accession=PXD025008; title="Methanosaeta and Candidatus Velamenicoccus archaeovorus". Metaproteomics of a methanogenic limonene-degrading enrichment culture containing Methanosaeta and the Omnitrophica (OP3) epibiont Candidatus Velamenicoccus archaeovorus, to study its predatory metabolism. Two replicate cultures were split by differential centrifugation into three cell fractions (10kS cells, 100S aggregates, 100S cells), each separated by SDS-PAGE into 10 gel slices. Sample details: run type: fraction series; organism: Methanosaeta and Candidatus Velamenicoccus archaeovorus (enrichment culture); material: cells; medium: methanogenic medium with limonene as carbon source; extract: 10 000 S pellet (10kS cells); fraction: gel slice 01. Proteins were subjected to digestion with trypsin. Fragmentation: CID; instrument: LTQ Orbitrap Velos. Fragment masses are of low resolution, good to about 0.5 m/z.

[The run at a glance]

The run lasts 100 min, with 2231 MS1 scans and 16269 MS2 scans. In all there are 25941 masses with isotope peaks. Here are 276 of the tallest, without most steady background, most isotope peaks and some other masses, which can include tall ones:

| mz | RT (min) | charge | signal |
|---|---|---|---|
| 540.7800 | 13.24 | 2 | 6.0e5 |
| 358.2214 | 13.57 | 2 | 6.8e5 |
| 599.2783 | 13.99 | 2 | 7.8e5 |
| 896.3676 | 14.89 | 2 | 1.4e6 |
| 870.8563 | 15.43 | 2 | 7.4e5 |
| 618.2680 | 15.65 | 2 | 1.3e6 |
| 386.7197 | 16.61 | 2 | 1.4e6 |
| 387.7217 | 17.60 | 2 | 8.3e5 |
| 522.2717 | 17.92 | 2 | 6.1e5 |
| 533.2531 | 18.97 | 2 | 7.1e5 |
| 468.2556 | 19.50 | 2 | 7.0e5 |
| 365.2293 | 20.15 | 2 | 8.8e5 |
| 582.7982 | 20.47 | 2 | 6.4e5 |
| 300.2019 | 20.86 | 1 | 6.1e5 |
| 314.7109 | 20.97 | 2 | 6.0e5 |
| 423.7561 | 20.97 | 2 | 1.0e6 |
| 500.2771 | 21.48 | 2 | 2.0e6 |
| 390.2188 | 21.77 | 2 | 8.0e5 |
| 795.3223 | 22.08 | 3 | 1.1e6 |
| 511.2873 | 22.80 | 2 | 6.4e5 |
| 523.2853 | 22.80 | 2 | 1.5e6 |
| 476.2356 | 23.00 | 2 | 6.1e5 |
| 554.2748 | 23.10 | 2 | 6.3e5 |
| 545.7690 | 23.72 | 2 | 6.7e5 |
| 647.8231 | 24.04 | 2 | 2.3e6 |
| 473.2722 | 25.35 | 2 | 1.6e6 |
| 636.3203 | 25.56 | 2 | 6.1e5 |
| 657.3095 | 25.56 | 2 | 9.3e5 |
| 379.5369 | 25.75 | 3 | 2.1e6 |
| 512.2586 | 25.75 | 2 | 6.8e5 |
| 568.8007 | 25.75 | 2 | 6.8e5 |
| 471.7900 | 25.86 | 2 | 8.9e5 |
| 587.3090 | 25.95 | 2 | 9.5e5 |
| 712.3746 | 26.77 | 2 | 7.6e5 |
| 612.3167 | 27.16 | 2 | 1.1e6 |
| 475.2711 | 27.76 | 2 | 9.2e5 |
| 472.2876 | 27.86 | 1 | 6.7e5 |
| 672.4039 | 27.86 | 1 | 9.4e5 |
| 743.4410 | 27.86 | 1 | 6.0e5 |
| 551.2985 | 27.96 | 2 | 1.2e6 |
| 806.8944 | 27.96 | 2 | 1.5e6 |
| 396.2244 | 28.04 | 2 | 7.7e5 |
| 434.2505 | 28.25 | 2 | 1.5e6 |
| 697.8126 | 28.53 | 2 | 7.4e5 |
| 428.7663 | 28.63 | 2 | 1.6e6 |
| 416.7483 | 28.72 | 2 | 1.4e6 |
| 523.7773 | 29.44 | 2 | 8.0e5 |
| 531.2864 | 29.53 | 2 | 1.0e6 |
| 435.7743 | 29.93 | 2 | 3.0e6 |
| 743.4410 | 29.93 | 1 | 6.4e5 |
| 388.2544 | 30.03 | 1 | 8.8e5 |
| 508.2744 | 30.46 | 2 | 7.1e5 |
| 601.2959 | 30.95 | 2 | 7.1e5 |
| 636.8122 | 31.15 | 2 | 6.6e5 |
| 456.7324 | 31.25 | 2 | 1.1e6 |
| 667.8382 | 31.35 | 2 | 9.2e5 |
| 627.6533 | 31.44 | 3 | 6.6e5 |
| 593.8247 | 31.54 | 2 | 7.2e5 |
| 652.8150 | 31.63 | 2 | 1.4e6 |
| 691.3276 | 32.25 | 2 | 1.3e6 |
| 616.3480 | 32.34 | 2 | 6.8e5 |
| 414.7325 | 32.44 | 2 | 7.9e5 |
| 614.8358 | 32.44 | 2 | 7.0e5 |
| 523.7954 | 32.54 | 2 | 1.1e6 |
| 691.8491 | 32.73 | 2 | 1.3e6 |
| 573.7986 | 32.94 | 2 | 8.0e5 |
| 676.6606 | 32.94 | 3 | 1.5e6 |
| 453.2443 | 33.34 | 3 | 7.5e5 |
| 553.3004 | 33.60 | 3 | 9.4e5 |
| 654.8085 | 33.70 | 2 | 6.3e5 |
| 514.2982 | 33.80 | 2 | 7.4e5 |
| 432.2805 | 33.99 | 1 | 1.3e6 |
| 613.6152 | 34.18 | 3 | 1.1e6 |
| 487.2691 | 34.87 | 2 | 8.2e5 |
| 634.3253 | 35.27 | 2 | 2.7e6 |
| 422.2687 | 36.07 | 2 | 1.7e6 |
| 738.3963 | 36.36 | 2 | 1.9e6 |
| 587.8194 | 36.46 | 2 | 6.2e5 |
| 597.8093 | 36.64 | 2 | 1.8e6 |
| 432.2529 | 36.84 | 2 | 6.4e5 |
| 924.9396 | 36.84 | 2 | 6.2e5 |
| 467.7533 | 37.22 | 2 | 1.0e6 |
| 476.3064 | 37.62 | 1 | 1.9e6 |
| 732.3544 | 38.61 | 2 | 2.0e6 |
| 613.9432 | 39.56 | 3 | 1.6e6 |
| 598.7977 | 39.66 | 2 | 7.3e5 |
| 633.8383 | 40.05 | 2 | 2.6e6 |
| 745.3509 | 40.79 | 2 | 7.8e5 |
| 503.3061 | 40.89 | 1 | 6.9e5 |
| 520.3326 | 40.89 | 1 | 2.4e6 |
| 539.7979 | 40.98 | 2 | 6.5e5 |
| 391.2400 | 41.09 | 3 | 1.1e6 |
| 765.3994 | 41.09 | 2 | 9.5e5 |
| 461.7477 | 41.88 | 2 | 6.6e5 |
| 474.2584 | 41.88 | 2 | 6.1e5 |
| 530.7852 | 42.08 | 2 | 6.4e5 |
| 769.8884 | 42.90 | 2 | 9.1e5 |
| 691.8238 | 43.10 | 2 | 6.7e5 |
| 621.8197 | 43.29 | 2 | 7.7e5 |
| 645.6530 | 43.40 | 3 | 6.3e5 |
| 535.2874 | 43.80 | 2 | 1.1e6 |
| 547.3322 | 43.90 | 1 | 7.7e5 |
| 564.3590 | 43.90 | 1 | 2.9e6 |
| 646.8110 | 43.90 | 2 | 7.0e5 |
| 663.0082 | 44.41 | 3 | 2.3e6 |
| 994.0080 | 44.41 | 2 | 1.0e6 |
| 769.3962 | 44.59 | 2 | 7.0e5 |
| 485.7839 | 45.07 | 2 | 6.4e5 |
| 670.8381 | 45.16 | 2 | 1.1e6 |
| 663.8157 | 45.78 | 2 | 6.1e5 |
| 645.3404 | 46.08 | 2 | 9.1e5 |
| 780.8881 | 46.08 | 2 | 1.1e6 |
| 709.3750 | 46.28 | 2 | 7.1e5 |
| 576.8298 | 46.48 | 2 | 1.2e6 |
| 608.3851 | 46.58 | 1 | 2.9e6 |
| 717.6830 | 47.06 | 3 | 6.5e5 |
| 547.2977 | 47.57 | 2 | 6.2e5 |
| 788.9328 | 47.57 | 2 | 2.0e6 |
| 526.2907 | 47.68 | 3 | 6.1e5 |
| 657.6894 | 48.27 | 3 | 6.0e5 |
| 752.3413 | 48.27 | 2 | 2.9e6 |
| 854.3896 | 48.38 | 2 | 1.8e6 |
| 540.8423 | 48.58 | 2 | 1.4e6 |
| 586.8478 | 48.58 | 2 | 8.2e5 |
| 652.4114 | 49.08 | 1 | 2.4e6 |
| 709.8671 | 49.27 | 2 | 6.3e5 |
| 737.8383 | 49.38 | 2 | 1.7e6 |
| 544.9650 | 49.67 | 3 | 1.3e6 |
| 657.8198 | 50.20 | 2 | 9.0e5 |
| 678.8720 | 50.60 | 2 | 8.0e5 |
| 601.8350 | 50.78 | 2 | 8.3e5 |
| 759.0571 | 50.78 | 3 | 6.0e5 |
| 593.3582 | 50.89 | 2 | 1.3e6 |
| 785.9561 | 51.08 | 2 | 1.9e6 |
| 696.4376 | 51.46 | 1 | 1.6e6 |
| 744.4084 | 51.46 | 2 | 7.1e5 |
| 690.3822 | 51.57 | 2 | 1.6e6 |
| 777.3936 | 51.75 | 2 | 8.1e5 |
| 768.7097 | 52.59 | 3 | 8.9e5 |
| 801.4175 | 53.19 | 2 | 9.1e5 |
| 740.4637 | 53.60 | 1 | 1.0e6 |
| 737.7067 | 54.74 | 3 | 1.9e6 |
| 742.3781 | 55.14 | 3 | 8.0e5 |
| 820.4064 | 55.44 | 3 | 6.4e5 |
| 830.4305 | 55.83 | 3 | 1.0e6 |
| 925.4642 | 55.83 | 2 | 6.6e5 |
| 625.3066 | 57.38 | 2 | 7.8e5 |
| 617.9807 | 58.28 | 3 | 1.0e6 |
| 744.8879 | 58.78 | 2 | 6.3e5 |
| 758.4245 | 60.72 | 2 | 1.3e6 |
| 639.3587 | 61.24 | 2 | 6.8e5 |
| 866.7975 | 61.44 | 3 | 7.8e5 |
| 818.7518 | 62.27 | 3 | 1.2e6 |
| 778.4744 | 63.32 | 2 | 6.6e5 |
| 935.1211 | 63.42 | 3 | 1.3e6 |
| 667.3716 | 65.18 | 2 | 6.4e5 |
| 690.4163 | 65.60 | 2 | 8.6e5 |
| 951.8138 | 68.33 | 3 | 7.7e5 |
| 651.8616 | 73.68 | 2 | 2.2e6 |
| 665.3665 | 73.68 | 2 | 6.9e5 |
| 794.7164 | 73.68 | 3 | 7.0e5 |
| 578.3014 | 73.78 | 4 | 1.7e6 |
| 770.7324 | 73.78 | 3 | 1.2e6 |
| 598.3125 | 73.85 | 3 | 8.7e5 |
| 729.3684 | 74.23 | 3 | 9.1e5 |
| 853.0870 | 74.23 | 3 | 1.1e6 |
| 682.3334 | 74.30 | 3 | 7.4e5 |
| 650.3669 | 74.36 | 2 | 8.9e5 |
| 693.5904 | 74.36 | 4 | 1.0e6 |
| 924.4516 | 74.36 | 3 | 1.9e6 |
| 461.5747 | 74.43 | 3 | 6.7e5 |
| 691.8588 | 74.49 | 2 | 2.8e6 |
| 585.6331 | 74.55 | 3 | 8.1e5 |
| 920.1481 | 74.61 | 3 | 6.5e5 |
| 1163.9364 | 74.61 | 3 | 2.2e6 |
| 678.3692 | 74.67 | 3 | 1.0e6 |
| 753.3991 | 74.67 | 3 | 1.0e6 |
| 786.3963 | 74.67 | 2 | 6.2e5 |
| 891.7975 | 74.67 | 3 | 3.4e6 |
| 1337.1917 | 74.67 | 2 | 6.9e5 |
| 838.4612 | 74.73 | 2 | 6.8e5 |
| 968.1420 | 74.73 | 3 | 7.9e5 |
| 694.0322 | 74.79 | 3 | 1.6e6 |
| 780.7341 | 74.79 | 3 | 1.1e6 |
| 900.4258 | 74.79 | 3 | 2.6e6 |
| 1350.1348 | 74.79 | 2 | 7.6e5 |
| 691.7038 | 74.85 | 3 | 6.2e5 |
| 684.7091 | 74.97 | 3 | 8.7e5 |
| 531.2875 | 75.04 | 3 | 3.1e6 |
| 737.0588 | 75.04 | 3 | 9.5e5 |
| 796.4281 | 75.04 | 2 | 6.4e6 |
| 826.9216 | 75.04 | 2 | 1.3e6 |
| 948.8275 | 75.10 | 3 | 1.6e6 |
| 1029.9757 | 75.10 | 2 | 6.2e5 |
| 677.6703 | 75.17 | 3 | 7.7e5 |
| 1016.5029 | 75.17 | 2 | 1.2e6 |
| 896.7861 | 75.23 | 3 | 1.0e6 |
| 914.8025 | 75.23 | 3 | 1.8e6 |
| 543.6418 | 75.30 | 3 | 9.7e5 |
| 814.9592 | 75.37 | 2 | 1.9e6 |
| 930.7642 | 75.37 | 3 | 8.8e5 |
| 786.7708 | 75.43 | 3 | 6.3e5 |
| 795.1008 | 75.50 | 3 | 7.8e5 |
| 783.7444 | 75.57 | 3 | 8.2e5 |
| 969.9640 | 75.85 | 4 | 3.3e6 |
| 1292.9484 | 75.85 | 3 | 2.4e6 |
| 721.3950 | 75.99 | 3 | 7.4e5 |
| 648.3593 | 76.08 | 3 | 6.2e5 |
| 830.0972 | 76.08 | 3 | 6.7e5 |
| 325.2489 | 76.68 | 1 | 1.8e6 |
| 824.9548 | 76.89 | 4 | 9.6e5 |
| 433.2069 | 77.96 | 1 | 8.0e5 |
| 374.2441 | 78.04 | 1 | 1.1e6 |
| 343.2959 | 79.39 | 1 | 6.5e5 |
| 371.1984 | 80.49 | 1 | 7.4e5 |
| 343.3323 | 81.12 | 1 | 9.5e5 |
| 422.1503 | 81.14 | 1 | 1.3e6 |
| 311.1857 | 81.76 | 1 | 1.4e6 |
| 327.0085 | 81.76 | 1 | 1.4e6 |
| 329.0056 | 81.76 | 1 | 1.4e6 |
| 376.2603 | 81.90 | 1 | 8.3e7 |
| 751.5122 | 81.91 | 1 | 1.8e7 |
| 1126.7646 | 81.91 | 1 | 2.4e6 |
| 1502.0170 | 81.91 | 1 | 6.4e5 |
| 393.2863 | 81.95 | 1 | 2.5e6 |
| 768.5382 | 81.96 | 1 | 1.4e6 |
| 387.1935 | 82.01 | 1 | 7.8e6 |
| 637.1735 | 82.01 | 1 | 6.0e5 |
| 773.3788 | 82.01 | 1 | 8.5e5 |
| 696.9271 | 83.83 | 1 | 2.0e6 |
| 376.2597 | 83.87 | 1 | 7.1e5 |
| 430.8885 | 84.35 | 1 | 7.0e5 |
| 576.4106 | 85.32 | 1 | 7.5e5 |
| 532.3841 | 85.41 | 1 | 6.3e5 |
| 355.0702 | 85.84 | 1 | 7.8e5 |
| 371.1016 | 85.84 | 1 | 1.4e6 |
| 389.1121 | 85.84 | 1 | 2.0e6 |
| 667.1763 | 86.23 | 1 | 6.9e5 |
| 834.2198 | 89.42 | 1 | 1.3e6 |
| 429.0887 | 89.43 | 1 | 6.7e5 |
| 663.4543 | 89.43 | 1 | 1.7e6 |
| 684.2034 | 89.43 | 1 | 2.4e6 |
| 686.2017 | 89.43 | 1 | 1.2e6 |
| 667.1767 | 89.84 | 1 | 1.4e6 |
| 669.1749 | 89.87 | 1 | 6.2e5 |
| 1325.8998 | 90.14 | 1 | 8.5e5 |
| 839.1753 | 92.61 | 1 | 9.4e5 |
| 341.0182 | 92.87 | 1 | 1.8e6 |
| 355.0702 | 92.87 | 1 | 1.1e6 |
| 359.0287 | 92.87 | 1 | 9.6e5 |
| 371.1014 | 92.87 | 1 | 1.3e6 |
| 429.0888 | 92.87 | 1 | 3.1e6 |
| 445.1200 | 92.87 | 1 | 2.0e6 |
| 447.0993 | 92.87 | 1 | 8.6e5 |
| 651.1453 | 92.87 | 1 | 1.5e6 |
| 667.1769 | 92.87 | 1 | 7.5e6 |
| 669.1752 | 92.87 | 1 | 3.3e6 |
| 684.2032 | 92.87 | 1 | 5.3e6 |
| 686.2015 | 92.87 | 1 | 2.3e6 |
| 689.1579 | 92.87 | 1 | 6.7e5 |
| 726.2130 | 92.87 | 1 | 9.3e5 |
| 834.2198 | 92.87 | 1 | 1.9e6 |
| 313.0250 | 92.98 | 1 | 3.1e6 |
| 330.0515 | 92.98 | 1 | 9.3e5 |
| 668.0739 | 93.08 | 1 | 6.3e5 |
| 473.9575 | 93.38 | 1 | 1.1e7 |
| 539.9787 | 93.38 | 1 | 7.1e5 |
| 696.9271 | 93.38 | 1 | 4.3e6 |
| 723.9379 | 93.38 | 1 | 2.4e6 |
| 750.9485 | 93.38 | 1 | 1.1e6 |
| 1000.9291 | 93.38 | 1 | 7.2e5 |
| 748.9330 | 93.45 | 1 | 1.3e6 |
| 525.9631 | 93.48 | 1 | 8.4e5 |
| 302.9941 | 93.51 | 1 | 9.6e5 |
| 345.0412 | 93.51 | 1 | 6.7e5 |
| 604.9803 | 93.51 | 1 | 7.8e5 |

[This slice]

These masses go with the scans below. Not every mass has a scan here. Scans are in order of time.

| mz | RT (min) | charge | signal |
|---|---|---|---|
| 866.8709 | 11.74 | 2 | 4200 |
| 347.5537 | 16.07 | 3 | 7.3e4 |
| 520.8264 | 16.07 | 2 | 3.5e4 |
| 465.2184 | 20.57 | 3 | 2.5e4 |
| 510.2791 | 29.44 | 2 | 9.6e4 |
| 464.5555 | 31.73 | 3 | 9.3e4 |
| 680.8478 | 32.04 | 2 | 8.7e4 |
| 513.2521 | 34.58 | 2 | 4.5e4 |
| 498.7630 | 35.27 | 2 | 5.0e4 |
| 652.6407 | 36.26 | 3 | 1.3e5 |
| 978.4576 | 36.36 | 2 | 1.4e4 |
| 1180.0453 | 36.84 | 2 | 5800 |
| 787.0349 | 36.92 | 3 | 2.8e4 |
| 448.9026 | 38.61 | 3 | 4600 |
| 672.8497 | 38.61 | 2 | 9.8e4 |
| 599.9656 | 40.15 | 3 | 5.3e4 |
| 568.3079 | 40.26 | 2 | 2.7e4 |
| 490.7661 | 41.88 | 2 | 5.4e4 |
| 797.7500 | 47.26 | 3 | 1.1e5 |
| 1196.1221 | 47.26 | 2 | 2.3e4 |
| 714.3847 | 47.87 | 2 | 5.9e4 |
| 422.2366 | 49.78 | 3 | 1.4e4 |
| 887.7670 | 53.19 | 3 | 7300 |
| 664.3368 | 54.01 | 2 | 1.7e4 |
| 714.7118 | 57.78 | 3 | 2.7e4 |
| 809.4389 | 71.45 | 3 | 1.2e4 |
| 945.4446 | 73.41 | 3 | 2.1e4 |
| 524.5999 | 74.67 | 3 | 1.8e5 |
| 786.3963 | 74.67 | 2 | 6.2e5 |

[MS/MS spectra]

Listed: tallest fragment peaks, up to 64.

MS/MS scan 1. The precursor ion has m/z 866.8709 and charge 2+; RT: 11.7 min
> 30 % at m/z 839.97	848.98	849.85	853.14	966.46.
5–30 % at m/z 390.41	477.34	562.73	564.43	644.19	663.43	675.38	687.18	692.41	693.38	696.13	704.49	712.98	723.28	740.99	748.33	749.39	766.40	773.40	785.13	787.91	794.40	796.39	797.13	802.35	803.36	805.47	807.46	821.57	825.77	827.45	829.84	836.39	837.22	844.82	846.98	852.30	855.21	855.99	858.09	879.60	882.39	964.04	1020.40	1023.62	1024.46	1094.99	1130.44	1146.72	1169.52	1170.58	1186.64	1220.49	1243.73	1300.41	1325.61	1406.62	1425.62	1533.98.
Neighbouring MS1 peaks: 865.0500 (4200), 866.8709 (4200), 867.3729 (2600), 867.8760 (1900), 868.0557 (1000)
Fragment annotation:
390.41  y4+
477.34  y5+
564.43  y6+
692.41  b9-H2O+
748.33  y9-NH3+
766.40  y19++
805.47  y10-NH3+ or b21-H2O++
836.39  b11-H2O+
858.09  parent-H2O++
879.60  y11+
966.46  y12+
1023.62  y13+
1169.52  b16+
1170.58  b16+ isotope
1186.64  y14+
1243.73  y15+
1300.41  y16+
1325.61  b18-H2O+
1425.62  b19-NH3+
Proposed sequence: GGSSSGGGYGSGGGGSSSVKGS, high

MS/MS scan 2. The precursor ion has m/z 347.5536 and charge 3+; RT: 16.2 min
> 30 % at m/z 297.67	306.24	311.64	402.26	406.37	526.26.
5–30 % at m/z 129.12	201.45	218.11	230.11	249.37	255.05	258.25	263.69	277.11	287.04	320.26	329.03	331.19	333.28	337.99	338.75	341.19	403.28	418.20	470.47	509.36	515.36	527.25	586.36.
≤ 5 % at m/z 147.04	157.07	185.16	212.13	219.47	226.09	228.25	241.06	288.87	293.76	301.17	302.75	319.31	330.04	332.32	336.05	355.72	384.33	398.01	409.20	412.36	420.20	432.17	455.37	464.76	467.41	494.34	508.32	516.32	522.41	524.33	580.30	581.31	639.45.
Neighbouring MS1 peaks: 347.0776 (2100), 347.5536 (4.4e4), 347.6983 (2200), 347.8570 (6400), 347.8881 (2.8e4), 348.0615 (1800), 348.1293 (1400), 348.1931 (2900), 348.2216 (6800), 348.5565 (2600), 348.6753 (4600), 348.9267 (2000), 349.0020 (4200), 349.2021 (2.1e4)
Fragment annotation:
129.12  y1-H2O+
147.04  y1+
212.13  b2-H2O+
218.11  y2+
230.11  b2+
258.25  y5++
263.69  b5++
311.64  b6-H2O++ or b6-NH3++
320.26  b6++
331.19  y3+
355.72  b7++
402.26  y4+
403.28  y4+ isotope
406.37  y8++
470.47  y9++
515.36  y5+
516.32  y5+ isotope
526.26  b5+
527.25  b5+ isotope
586.36  y6+
Proposed sequence: TKPQAIALAK, high

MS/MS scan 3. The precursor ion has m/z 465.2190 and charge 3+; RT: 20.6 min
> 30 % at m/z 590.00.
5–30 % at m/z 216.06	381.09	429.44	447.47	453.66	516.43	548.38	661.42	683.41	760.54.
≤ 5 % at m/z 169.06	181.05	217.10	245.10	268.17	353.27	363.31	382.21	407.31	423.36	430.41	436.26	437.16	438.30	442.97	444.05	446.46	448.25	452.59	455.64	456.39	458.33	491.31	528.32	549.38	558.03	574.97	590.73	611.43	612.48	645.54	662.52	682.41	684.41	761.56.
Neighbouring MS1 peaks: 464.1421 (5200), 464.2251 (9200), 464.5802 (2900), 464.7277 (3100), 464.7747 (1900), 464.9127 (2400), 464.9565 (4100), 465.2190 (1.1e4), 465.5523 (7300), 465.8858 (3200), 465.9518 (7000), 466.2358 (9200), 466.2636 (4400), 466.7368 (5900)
Fragment annotation:
216.06  b2+
423.36  y7++
452.59  b8++
516.43  y9++
590.00  y10++
Proposed sequence: SQFGEM[+15.9949]HAEITK, low

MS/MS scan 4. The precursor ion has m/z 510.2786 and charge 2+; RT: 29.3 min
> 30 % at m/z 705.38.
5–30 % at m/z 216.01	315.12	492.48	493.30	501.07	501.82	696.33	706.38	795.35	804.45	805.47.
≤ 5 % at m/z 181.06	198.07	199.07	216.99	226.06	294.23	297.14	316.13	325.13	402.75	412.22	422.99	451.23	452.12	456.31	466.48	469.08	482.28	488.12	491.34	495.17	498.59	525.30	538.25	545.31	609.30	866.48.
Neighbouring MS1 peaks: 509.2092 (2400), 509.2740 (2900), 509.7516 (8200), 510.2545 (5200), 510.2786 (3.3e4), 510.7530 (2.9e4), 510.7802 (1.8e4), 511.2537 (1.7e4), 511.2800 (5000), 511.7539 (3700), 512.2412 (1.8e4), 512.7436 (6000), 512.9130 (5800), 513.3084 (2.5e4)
Fragment annotation:
199.07  b2-NH3+
216.01  b2+
297.14  b3-H2O+
315.12  b3+
402.75  y7++
412.22  b4+
495.17  y4+
501.07  parent-H2O++
525.30  b5+
705.38  y6+
706.38  y6+ isotope
804.45  y7+
805.47  y7+ isotope
Proposed sequence: SQVPISNFK, high

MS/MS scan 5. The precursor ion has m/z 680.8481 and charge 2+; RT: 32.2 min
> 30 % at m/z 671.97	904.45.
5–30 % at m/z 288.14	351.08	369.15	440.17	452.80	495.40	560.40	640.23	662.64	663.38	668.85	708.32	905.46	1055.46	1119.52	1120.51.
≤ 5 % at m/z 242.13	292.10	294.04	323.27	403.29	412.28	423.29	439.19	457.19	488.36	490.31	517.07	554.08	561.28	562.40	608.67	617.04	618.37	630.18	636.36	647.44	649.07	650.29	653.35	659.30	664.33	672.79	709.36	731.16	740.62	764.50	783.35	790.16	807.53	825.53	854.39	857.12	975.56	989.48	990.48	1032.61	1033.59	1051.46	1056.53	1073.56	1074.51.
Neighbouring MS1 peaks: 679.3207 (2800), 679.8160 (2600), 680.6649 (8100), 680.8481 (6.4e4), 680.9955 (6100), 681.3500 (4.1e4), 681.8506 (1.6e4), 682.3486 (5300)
Fragment annotation:
288.14  y2+
369.15  b4-NH3+
403.29  y3+
439.19  b5-H2O+
440.17  b5-NH3+
452.80  y8++
457.19  b5+
488.36  y9++
490.31  y4+
560.40  y11++
561.28  y5+
562.40  y5+ isotope
636.36  b7-NH3+
653.35  b7+
671.97  parent-H2O++
708.32  y6+
709.36  y6+ isotope
807.53  y7+
904.45  y8+
905.46  y8+ isotope
975.56  y9+
1032.61  y10+
1033.59  y10+ isotope
1055.46  b11-H2O+
1073.56  b11+
1074.51  b11+ isotope
1119.52  y11+
1120.51  y11+ isotope
Proposed sequence: QLSGAPVM[+15.9949]ASDLR, high

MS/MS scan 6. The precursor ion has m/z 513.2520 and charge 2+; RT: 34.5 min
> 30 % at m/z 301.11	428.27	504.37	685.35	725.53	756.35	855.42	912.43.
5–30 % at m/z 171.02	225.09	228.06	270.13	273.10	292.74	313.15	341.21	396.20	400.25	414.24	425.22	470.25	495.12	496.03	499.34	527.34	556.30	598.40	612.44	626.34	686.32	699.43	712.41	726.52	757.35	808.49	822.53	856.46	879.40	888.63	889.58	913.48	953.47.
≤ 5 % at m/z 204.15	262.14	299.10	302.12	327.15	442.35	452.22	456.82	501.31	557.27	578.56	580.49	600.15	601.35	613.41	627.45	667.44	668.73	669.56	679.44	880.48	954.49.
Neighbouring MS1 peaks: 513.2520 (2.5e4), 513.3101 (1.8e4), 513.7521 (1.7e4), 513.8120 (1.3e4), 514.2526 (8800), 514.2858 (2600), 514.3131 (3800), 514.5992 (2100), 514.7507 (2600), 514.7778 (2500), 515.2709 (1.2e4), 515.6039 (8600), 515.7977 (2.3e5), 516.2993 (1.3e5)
Fragment annotation:
171.02  b2+
262.14  y2+
270.13  b3+
341.21  b4+
425.22  y3+
428.27  y7++
442.35  a5+
452.22  b5-H2O+
456.82  y8++
470.25  b5+
504.37  parent-H2O++
556.30  y4+
557.27  y4+ isotope
601.35  b6+
685.35  y5+
686.32  y5+ isotope
756.35  y6+
757.35  y6+ isotope
855.42  y7+
856.46  y7+ isotope
879.40  b8+
880.48  b8+ isotope
912.43  y8+
913.48  y8+ isotope
Proposed sequence: IGVAEMYDK, high

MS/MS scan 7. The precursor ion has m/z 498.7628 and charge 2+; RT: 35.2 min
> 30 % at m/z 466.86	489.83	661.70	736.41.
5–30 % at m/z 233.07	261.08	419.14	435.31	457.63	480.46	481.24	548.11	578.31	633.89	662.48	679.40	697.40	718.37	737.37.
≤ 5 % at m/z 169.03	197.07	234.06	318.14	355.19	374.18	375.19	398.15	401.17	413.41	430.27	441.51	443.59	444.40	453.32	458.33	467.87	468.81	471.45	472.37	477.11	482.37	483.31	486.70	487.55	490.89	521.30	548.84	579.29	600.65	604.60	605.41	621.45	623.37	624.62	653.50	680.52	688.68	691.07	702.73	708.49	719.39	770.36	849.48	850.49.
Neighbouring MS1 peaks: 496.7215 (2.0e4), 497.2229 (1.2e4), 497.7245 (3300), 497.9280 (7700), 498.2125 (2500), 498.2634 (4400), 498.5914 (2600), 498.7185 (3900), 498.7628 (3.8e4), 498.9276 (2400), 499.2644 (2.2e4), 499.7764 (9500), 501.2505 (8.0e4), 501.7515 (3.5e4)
Fragment annotation:
233.07  a2+
261.08  b2+ or y3+
318.14  b3+
374.18  y4+
419.14  b4+
458.33  b5-H2O+
489.83  parent-H2O++
521.30  y5+
578.31  y6+
579.29  y6+ isotope
679.40  y7+
680.52  y7+ isotope
718.37  b7-H2O+ or y8-H2O+
736.41  y8+
737.37  y8+ isotope
849.48  y9+
Proposed sequence: M[+15.9949]IGTGFIGGK, high

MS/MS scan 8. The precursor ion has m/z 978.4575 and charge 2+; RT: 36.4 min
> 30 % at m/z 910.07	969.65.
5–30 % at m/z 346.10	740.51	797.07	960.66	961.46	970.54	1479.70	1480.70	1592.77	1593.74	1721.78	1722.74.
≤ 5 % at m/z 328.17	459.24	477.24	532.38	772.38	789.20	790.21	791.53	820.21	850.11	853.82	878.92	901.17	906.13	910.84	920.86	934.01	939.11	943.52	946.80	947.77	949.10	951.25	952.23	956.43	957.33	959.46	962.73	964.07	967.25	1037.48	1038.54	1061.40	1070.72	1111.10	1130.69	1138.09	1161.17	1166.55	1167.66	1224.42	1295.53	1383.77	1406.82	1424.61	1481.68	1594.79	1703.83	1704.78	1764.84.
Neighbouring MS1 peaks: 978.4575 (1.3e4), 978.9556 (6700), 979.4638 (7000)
Fragment annotation:
346.10  b3-H2O+
459.24  b4-H2O+
477.24  b4+
532.38  y5+
740.51  y13++
797.07  y14++
910.07  y16++
969.65  parent-H2O++
1037.48  y9+
1166.55  y10+
1424.61  b12+
1479.70  y13+
1480.70  y13+ isotope
1592.77  y14+
1593.74  y14+ isotope
1703.83  y15-H2O+
1721.78  y15+
1722.74  y15+ isotope
Proposed sequence: HPEIPSEEFTQESQAAR, high

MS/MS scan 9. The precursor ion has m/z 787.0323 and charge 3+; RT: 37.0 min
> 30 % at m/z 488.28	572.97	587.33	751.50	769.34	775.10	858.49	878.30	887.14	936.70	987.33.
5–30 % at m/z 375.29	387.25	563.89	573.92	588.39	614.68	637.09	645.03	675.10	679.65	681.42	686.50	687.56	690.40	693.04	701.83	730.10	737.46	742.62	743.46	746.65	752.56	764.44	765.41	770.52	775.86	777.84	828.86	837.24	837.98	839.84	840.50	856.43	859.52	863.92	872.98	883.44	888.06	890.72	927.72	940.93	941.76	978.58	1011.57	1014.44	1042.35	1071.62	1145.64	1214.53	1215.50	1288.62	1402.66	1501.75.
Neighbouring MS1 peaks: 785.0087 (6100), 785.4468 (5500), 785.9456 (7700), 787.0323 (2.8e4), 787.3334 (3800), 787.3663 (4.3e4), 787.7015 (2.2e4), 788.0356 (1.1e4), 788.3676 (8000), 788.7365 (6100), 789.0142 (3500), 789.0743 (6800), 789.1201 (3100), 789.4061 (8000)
Fragment annotation:
387.25  y3+
488.28  y4+
587.33  y5+
588.39  y5+ isotope
645.03  b12++
675.10  y13++
681.42  b7+
686.50  y6+
687.56  y6+ isotope
693.04  b14-H2O++
701.83  b14++
742.62  b15-H2O++
743.46  y7+
751.50  b15++
764.44  b8-H2O+
839.84  y16++
858.49  y8+
859.52  y8+ isotope
883.44  b9+
887.14  b18++
936.70  b19++
987.33  b20++
1011.57  b10+
1014.44  y10+ or y19++
1071.62  y11+
1288.62  b12+
1402.66  b14+
1501.75  b15+
Proposed sequence: TGSSGYQTTQNYGGVN[+0.9840]GVVTPDR, high

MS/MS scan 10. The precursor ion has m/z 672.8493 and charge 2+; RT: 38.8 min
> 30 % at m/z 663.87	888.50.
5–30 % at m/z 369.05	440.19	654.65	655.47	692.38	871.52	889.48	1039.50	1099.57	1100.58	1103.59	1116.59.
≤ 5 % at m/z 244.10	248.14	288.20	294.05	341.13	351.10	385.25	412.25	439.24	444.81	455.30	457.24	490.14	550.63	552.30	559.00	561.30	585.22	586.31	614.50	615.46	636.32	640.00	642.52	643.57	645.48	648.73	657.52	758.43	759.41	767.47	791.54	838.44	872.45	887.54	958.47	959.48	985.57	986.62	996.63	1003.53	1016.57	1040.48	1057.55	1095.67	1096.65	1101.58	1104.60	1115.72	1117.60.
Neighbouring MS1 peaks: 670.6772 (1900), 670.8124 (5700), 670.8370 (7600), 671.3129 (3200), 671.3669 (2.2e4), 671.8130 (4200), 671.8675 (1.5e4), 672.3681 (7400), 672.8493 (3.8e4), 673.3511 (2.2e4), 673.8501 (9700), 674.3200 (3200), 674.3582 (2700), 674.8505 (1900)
Against scan 5, the neutral mass is about 16.00 Da lighter. The peaks in common include that scan's b5+, y2+, y4+ and y5+. Moved by the same mass, divided by the ion's charge: scan 5's b11+ to 1057.55, y6+ to 692.38, y8+ to 888.50, y8++ to 444.81, y10+ to 1016.57.
Fragment annotation:
288.20  y2+
385.25  y3-H2O+
440.19  b5-NH3+
444.81  y8++
457.24  b5+
490.14  y4+
552.30  y11++
561.30  y5+
636.32  b7-NH3+
663.87  parent-H2O++
692.38  y6+
838.44  b9-NH3+
871.52  y8-NH3+
872.45  y8-NH3+ isotope
888.50  y8+
889.48  y8+ isotope
1016.57  y10+
1039.50  b11-H2O+
1057.55  b11+
1103.59  y11+
1104.60  y11+ isotope
Proposed sequence: QLSGAPVMASDLR, high

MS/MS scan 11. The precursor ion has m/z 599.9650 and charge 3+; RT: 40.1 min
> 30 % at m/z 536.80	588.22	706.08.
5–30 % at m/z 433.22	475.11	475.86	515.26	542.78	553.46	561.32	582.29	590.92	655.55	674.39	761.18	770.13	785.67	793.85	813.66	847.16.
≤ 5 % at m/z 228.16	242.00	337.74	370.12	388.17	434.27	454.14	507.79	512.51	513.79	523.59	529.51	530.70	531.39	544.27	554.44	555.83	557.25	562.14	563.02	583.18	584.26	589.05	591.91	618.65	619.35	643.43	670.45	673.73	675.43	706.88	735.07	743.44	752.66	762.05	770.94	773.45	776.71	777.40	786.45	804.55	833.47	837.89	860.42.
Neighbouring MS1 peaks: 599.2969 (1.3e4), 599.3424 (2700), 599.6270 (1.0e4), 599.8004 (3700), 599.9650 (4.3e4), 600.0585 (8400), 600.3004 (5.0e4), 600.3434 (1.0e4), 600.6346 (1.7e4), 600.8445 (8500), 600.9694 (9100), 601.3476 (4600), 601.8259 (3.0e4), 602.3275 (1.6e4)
Fragment annotation:
433.22  y4+
434.27  y4+ isotope
544.27  y5-NH3+
555.83  y10++
561.32  y5+
674.39  y6+
675.43  y6+ isotope
785.67  y15++
Proposed sequence: NITEAGTSYSVLQGNDK isolated at M+1, low / DGSQTEGISYSVADKIK, low

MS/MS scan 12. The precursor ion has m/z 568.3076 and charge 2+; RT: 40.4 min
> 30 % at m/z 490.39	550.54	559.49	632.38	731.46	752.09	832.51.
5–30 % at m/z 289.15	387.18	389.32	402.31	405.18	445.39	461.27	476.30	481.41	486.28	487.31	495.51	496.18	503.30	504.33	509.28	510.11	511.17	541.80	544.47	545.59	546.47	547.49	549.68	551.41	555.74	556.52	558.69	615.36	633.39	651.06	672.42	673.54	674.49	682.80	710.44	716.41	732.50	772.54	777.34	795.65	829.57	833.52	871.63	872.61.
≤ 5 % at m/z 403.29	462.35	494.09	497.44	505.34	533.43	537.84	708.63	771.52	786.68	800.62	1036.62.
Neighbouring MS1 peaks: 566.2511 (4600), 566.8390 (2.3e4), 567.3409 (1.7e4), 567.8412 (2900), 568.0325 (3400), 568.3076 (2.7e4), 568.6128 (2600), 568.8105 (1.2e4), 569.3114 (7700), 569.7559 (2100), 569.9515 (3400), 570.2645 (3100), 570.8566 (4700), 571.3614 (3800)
Fragment annotation:
289.15  y2+
387.18  b4-H2O+
402.31  y3+
405.18  b4+
476.30  a5+
486.28  b5-H2O+ or y4-NH3+
490.39  y8++
503.30  y4+
504.33  b5+
505.34  b5+ isotope
559.49  parent-H2O++
615.36  b6-H2O+ or y5-NH3+
632.38  y5+
633.39  b6+
716.41  b7-H2O+
731.46  y6+
732.50  y6+ isotope
829.57  b8-H2O+
832.51  y7+
833.52  y7+ isotope
1036.62  y9+
Proposed sequence: VGFTVETINR, high

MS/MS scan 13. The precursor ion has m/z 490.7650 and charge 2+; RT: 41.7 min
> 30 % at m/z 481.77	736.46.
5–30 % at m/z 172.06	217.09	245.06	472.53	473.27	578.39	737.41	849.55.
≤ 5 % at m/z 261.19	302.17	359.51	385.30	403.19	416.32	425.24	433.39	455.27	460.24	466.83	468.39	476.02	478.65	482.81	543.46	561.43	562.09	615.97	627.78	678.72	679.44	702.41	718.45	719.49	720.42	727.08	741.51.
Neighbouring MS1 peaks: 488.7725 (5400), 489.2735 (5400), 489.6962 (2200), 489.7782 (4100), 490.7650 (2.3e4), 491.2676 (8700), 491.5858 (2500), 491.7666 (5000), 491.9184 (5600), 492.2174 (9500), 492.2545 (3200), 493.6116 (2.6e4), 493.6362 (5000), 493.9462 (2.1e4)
Against scan 7, this peptide measures about 16.00 Da lighter. Shared peaks include scan 7's y6+, y7+, y8+ and y9+. Moved by the same mass: that scan's b4+ to 403.19.
Fragment annotation:
217.09  a2+
245.06  b2+
403.19  b4+
481.77  parent-H2O++
561.43  y6-NH3+
578.39  y6+
679.44  y7+
718.45  y8-H2O+
720.42  b7+
736.46  y8+
737.41  y8+ isotope
849.55  y9+
Proposed sequence: MIGTGFIGGK, high

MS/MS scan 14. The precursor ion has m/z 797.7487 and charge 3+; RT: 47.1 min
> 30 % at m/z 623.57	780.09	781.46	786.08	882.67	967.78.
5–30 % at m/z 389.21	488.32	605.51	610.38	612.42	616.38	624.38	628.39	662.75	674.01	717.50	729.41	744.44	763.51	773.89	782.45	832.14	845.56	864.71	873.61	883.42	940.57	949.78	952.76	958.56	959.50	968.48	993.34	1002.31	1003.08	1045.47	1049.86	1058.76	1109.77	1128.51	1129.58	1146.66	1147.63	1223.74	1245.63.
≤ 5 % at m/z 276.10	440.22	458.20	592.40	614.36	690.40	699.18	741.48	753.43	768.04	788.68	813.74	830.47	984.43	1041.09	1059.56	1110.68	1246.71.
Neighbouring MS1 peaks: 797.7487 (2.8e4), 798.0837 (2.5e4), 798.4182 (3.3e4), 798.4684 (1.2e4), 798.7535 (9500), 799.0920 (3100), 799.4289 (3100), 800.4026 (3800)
Fragment annotation:
276.10  y2+
389.21  y3+
440.22  b5-H2O+
458.20  b5+
488.32  y4+
610.38  b7-H2O+
616.38  y5+
623.57  y11++
628.39  b7+
674.01  y12++
717.50  y13++
729.41  b8+
744.44  y6+
773.89  b17++
781.46  y15++
830.47  b9+
832.14  y16++
845.56  y7+
882.67  y17++
940.57  b11-H2O+
958.56  b11+
959.50  b11+ isotope
967.78  y19++
1002.31  b21++
1045.47  b12+
1058.76  b22++ or y21-H2O++
1146.66  b13+
1147.63  b13+ isotope
1245.63  y11+
1246.71  y11+ isotope
Proposed sequence: GISSIGITTGASTPDSTTQQVITR, high

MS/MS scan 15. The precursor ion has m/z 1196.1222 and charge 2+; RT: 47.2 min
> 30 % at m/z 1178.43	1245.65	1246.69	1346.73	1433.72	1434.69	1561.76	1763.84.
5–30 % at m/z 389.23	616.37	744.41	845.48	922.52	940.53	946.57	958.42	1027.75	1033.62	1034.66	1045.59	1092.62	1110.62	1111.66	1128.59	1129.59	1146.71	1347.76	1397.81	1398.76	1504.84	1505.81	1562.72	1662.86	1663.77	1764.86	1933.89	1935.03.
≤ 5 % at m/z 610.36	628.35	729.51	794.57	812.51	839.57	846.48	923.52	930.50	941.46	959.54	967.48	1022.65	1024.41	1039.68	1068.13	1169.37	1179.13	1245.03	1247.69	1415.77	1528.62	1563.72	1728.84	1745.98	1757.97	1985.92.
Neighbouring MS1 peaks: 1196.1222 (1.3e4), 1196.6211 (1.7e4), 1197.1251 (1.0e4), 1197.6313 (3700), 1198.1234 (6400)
Same neutral mass as scan 14, at another charge and at about the same time. Shared peaks include scan 14's b12+, b13+, y3+, y5+, y6+, y7+, y11+ and y19++.
Fragment annotation:
389.23  y3+
610.36  b7-H2O+
616.37  y5+
628.35  b7+
729.51  b8+
744.41  y6+
812.51  b9-H2O+
845.48  y7+
846.48  y7+ isotope
930.50  a11+
940.53  b11-H2O+
946.57  y8+
958.42  b11+
959.54  b11+ isotope
967.48  y19++
1033.62  y9+
1034.66  y9+ isotope
1045.59  b12+
1128.59  b13-H2O+
1129.59  b13-H2O+ isotope
1146.71  b13+
1245.65  y11+
1246.69  y11+ isotope
1346.73  y12+
1347.76  y12+ isotope
1415.77  y13-H2O+
1433.72  y13+
1434.69  y13+ isotope
1504.84  y14+
1505.81  y14+ isotope
1528.62  b17-H2O+
1561.76  y15+
1562.72  y15+ isotope
1662.86  y16+
1663.77  y16+ isotope
1745.98  y17-H2O+
1757.97  b19-H2O+
1763.84  y17+
1764.86  y17+ isotope
1933.89  y19+
1935.03  y19+ isotope
1985.92  b21-NH3+
Proposed sequence: GISSIGITTGASTPDSTTQQVITR, high

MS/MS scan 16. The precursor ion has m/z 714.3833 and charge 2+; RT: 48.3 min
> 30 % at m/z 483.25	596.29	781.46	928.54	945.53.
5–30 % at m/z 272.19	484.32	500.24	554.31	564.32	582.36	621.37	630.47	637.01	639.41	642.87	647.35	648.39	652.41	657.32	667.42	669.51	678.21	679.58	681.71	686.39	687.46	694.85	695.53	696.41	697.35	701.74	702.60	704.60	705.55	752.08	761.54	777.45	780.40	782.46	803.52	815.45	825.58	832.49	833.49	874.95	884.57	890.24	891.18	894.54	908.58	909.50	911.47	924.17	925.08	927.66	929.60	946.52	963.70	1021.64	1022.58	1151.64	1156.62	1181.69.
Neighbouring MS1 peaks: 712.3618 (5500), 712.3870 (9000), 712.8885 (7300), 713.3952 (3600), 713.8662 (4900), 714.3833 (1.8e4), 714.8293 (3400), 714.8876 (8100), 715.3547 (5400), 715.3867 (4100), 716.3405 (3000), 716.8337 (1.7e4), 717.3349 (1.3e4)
Fragment annotation:
272.19  y2+
483.25  y4+
484.32  y4+ isotope
596.29  y5+
630.47  b5-NH3+
647.35  b5+
648.39  b5+ isotope
667.42  y6+
761.54  b6+
781.46  y7+
782.46  y7+ isotope
815.45  b7-NH3+
832.49  b7+
833.49  b7+ isotope
894.54  y8+
927.66  b8-H2O+
928.54  b8-NH3+
929.60  b8-NH3+ isotope
945.53  b8+
946.52  b8+ isotope
1022.58  y9+
1151.64  y10+
1156.62  b10+
Proposed sequence: YLEQLNALPNPR, high

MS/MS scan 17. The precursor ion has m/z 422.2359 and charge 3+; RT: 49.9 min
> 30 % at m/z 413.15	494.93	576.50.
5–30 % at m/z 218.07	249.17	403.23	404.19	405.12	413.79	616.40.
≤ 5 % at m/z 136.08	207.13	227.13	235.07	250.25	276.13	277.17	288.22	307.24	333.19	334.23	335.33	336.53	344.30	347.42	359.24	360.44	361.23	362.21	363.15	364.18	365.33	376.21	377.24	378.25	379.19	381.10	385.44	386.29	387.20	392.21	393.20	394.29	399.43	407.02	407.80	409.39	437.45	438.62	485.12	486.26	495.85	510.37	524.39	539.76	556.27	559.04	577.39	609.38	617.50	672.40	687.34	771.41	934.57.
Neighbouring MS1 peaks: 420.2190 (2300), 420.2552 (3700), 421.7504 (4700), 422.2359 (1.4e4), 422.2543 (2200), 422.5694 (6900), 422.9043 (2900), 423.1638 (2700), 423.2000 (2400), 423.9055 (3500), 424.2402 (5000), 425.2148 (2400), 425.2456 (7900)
Fragment annotation:
218.07  y2+
249.17  a2+
277.17  b2+
344.30  y6++
392.21  b3+
393.20  b3+ isotope
437.45  y7++
494.93  y8++
524.39  b8++
576.50  y9++
687.34  y6+
Proposed sequence: IYDWLKVEAK, high

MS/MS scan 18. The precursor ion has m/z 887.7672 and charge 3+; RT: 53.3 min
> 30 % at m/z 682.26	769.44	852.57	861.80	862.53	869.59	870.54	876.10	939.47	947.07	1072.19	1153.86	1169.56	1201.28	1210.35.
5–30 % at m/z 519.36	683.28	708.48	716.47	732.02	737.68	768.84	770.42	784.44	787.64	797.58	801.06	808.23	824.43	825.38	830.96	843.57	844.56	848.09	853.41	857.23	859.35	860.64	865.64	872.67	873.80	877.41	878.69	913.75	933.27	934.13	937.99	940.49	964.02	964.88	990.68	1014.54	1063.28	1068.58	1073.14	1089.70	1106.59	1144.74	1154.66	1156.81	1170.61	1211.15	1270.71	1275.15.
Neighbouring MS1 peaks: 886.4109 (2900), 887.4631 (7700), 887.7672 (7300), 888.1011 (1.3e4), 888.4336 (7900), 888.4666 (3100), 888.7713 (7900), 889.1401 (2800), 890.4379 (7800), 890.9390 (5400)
Fragment annotation:
519.36  y5+ or b4+
682.26  y6+
683.28  y6+ isotope
769.44  y7+
770.42  y7+ isotope
797.58  b14++
857.23  y16++
861.80  b15++
913.75  y17++
939.47  y9+
940.49  y9+ isotope
947.07  b17++
964.02  y18++
990.68  b18++
1014.54  y19++
1068.58  y10+
1072.19  y20++ or b19++
1153.86  y21++
1169.56  y11+
1170.61  y11+ isotope
1210.35  y22++
Proposed sequence: IELYDTTLRDGSQTEGISYSVADK, high

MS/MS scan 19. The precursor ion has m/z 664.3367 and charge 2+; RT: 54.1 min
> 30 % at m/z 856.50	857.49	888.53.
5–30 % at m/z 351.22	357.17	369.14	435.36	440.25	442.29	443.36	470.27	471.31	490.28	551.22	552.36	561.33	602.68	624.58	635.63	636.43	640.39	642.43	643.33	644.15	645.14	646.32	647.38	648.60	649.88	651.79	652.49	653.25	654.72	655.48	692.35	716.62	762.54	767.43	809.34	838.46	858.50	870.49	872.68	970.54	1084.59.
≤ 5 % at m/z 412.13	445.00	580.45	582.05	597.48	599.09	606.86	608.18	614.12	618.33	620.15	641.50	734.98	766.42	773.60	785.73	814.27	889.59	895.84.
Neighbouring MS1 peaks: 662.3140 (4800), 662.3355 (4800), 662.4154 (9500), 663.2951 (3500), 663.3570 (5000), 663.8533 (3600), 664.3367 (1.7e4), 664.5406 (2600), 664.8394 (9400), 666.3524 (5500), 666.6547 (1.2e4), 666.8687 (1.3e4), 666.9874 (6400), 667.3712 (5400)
Against scan 10, the neutral mass is about 17.03 Da lighter. Recurring here: scan 10's y4+, y5+, y6+, y8+ and y11++. Shifted by that mass: scan 10's b5+ to 440.25.
Fragment annotation:
351.22  b4-H2O+
369.14  b4+
440.25  b5+
490.28  y4+
552.36  y11++
561.33  y5+
618.33  b7-H2O+
636.43  b7+
692.35  y6+
767.43  b8+
838.46  b9+
870.49  y8-H2O+
888.53  y8+
889.59  y8+ isotope
Proposed sequence: [-17.0265]-QLSGAPVMASDLR, high

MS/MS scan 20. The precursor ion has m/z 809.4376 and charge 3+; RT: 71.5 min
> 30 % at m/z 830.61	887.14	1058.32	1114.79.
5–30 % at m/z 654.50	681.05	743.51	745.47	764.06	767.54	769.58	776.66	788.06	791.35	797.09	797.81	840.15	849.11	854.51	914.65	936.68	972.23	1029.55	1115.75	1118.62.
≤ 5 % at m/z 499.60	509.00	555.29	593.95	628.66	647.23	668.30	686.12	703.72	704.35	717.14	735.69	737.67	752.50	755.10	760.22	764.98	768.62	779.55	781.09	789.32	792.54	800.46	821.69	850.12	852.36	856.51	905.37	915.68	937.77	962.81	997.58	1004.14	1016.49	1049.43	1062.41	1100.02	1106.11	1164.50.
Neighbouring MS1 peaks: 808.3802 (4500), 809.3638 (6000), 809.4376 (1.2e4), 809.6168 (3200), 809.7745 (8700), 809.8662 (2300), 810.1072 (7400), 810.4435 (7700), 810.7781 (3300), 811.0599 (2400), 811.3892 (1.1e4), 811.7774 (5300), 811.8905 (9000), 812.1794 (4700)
Fragment annotation:
555.29  b6+
654.50  b7+
743.51  y22+++
745.47  y14++
767.54  b8+
768.62  b8+ isotope
830.61  y16++
887.14  y17++
936.68  y18++
972.23  y19++
1016.49  y9+
1029.55  y20++
1058.32  y21++
1114.79  y22++
Proposed sequence: VVLGDAVIGLESSGLHSNGFSLVR, high

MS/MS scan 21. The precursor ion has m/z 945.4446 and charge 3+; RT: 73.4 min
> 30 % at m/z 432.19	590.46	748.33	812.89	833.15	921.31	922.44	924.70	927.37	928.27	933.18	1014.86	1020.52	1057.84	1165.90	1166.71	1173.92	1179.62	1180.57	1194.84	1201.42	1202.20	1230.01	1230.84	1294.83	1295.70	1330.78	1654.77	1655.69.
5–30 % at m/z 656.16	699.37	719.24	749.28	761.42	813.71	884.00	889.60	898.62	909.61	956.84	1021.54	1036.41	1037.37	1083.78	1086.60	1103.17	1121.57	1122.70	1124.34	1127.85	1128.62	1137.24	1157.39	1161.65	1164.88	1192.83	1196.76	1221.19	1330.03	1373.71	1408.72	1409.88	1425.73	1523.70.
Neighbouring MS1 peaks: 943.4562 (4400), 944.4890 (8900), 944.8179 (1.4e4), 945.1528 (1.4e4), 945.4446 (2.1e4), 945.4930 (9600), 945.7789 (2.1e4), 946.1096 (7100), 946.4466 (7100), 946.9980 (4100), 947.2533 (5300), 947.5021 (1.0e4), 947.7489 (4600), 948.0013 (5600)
Fragment annotation:
432.19  y4+
590.46  y11++
761.42  y7+
884.00  y16++
924.70  y8+
1037.37  b19++
1137.24  b21++
1161.65  y11-H2O+
1173.92  y21++
1179.62  y11+
1180.57  y11+ isotope
1192.83  b22-H2O++
1196.76  b11+
1201.42  b22++
1408.72  b13+
1425.73  y13+
1523.70  b14+
1654.77  b15+
1655.69  b15+ isotope
Proposed sequence: GIMSVGEETYEVIDMPGTYSLEPTSK isolated at M+1, fairly high

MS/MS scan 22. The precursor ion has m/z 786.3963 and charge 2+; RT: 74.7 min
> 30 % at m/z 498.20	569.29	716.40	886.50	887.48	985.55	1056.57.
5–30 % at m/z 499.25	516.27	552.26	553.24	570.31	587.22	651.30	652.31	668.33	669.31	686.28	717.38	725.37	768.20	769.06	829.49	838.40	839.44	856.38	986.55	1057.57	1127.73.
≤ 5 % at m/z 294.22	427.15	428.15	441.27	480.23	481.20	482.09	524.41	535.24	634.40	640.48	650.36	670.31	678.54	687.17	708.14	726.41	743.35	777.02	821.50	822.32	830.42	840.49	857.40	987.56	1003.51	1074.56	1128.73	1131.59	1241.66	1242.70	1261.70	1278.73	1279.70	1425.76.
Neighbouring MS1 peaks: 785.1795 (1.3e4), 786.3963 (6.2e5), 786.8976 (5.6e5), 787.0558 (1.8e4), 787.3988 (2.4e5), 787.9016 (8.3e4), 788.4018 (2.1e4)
Fragment annotation:
294.22  y2+
427.15  b4-H2O+
441.27  y3+
480.23  y4-H2O+
481.20  y4-NH3+
498.20  y4+ or b5-H2O+
516.27  b5+
552.26  y5-NH3+
569.29  y5+
587.22  b6+
668.33  b7-H2O+
669.31  b7-NH3+
670.31  b7-NH3+ isotope
686.28  b7+
687.17  b7+ isotope
716.40  y6+
717.38  y6+ isotope
725.37  b8-H2O+
743.35  b8+
829.49  y7+
830.42  y7+ isotope
838.40  b9-H2O+
839.44  b9-NH3+
840.49  b9-NH3+ isotope
856.38  b9+
857.40  b9+ isotope
886.50  y8+
887.48  y8+ isotope
985.55  y9+
986.55  y9+ isotope
1003.51  b10+
1056.57  y10+
1057.57  y10+ isotope
1074.56  b11+
1127.73  y11+
1128.73  y11+ isotope
1131.59  b12+
1241.66  y12+
1242.70  y12+ isotope
1261.70  b13-NH3+
1278.73  b13+
1279.70  b13+ isotope
Proposed sequence: ESNNAAVGIFAGFFK, high

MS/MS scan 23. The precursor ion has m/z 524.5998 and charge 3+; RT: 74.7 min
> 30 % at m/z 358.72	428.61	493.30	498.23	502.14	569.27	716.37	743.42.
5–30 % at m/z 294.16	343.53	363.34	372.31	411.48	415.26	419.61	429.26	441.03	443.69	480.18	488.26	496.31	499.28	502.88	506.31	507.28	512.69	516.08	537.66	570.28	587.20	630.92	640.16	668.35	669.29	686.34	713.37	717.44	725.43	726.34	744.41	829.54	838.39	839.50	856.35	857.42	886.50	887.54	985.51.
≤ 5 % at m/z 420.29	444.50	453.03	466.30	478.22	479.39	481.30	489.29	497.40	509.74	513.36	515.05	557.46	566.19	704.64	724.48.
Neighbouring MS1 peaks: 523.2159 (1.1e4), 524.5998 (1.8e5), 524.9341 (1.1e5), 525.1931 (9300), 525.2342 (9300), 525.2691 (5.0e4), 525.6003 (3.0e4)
Same neutral mass as scan 22, in a different charge state and at about the same time. The peaks in common include that scan's b8+, b9+, y2+, y5+, y6+, y7+, y8+ and y9+.
Fragment annotation:
294.16  y2+
358.72  y6++
372.31  b8++
415.26  y7++
428.61  b9++
443.69  y8++
493.30  y9++
498.23  y4+
499.28  y4+ isotope
502.14  b10++
516.08  b5+
537.66  b11++
569.27  y5+
570.28  y5+ isotope
587.20  b6+
630.92  b13-H2O++
686.34  b7+
716.37  y6+
717.44  y6+ isotope
743.42  b8+
744.41  b8+ isotope
829.54  y7+
838.39  b9-H2O+
839.50  b9-H2O+ isotope
856.35  b9+
857.42  b9+ isotope
886.50  y8+
887.54  y8+ isotope
985.51  y9+
Proposed sequence: ESNNAAVGIFAGFFK, high

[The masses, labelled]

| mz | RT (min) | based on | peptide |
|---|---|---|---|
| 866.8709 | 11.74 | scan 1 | GGSSSGGGYGSGGGGSSSVKGS |
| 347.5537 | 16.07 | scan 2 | TKPQAIALAK |
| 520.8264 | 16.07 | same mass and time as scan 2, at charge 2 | TKPQAIALAK |
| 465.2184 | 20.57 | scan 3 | SQFGEM[+15.9949]HAEITK (only a guess) |
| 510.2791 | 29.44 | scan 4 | SQVPISNFK |
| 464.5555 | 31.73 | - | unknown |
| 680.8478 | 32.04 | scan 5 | QLSGAPVM[+15.9949]ASDLR |
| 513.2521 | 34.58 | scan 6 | IGVAEMYDK |
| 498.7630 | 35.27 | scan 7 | M[+15.9949]IGTGFIGGK |
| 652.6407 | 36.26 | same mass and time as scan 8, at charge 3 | HPEIPSEEFTQESQAAR |
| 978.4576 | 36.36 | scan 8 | HPEIPSEEFTQESQAAR |
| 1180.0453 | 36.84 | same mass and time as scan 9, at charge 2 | TGSSGYQTTQNYGGVN[+0.9840]GVVTPDR |
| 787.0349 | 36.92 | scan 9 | TGSSGYQTTQNYGGVN[+0.9840]GVVTPDR |
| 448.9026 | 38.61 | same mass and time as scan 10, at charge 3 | QLSGAPVMASDLR |
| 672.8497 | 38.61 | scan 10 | QLSGAPVMASDLR |
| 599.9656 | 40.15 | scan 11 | NITEAGTSYSVLQGNDK isolated at M+1 (only a guess) |
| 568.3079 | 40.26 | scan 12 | VGFTVETINR |
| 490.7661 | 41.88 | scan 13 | MIGTGFIGGK |
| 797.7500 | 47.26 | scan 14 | GISSIGITTGASTPDSTTQQVITR |
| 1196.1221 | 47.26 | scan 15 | GISSIGITTGASTPDSTTQQVITR |
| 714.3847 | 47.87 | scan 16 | YLEQLNALPNPR |
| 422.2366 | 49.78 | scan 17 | IYDWLKVEAK |
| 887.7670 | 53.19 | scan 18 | IELYDTTLRDGSQTEGISYSVADK |
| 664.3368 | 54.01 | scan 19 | [-17.0265]-QLSGAPVMASDLR |
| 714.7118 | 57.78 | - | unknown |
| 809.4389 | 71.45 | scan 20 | VVLGDAVIGLESSGLHSNGFSLVR |
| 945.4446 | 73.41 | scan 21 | GIMSVGEETYEVIDMPGTYSLEPTSK isolated at M+1 |
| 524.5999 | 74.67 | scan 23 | ESNNAAVGIFAGFFK |
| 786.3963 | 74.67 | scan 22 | ESNNAAVGIFAGFFK |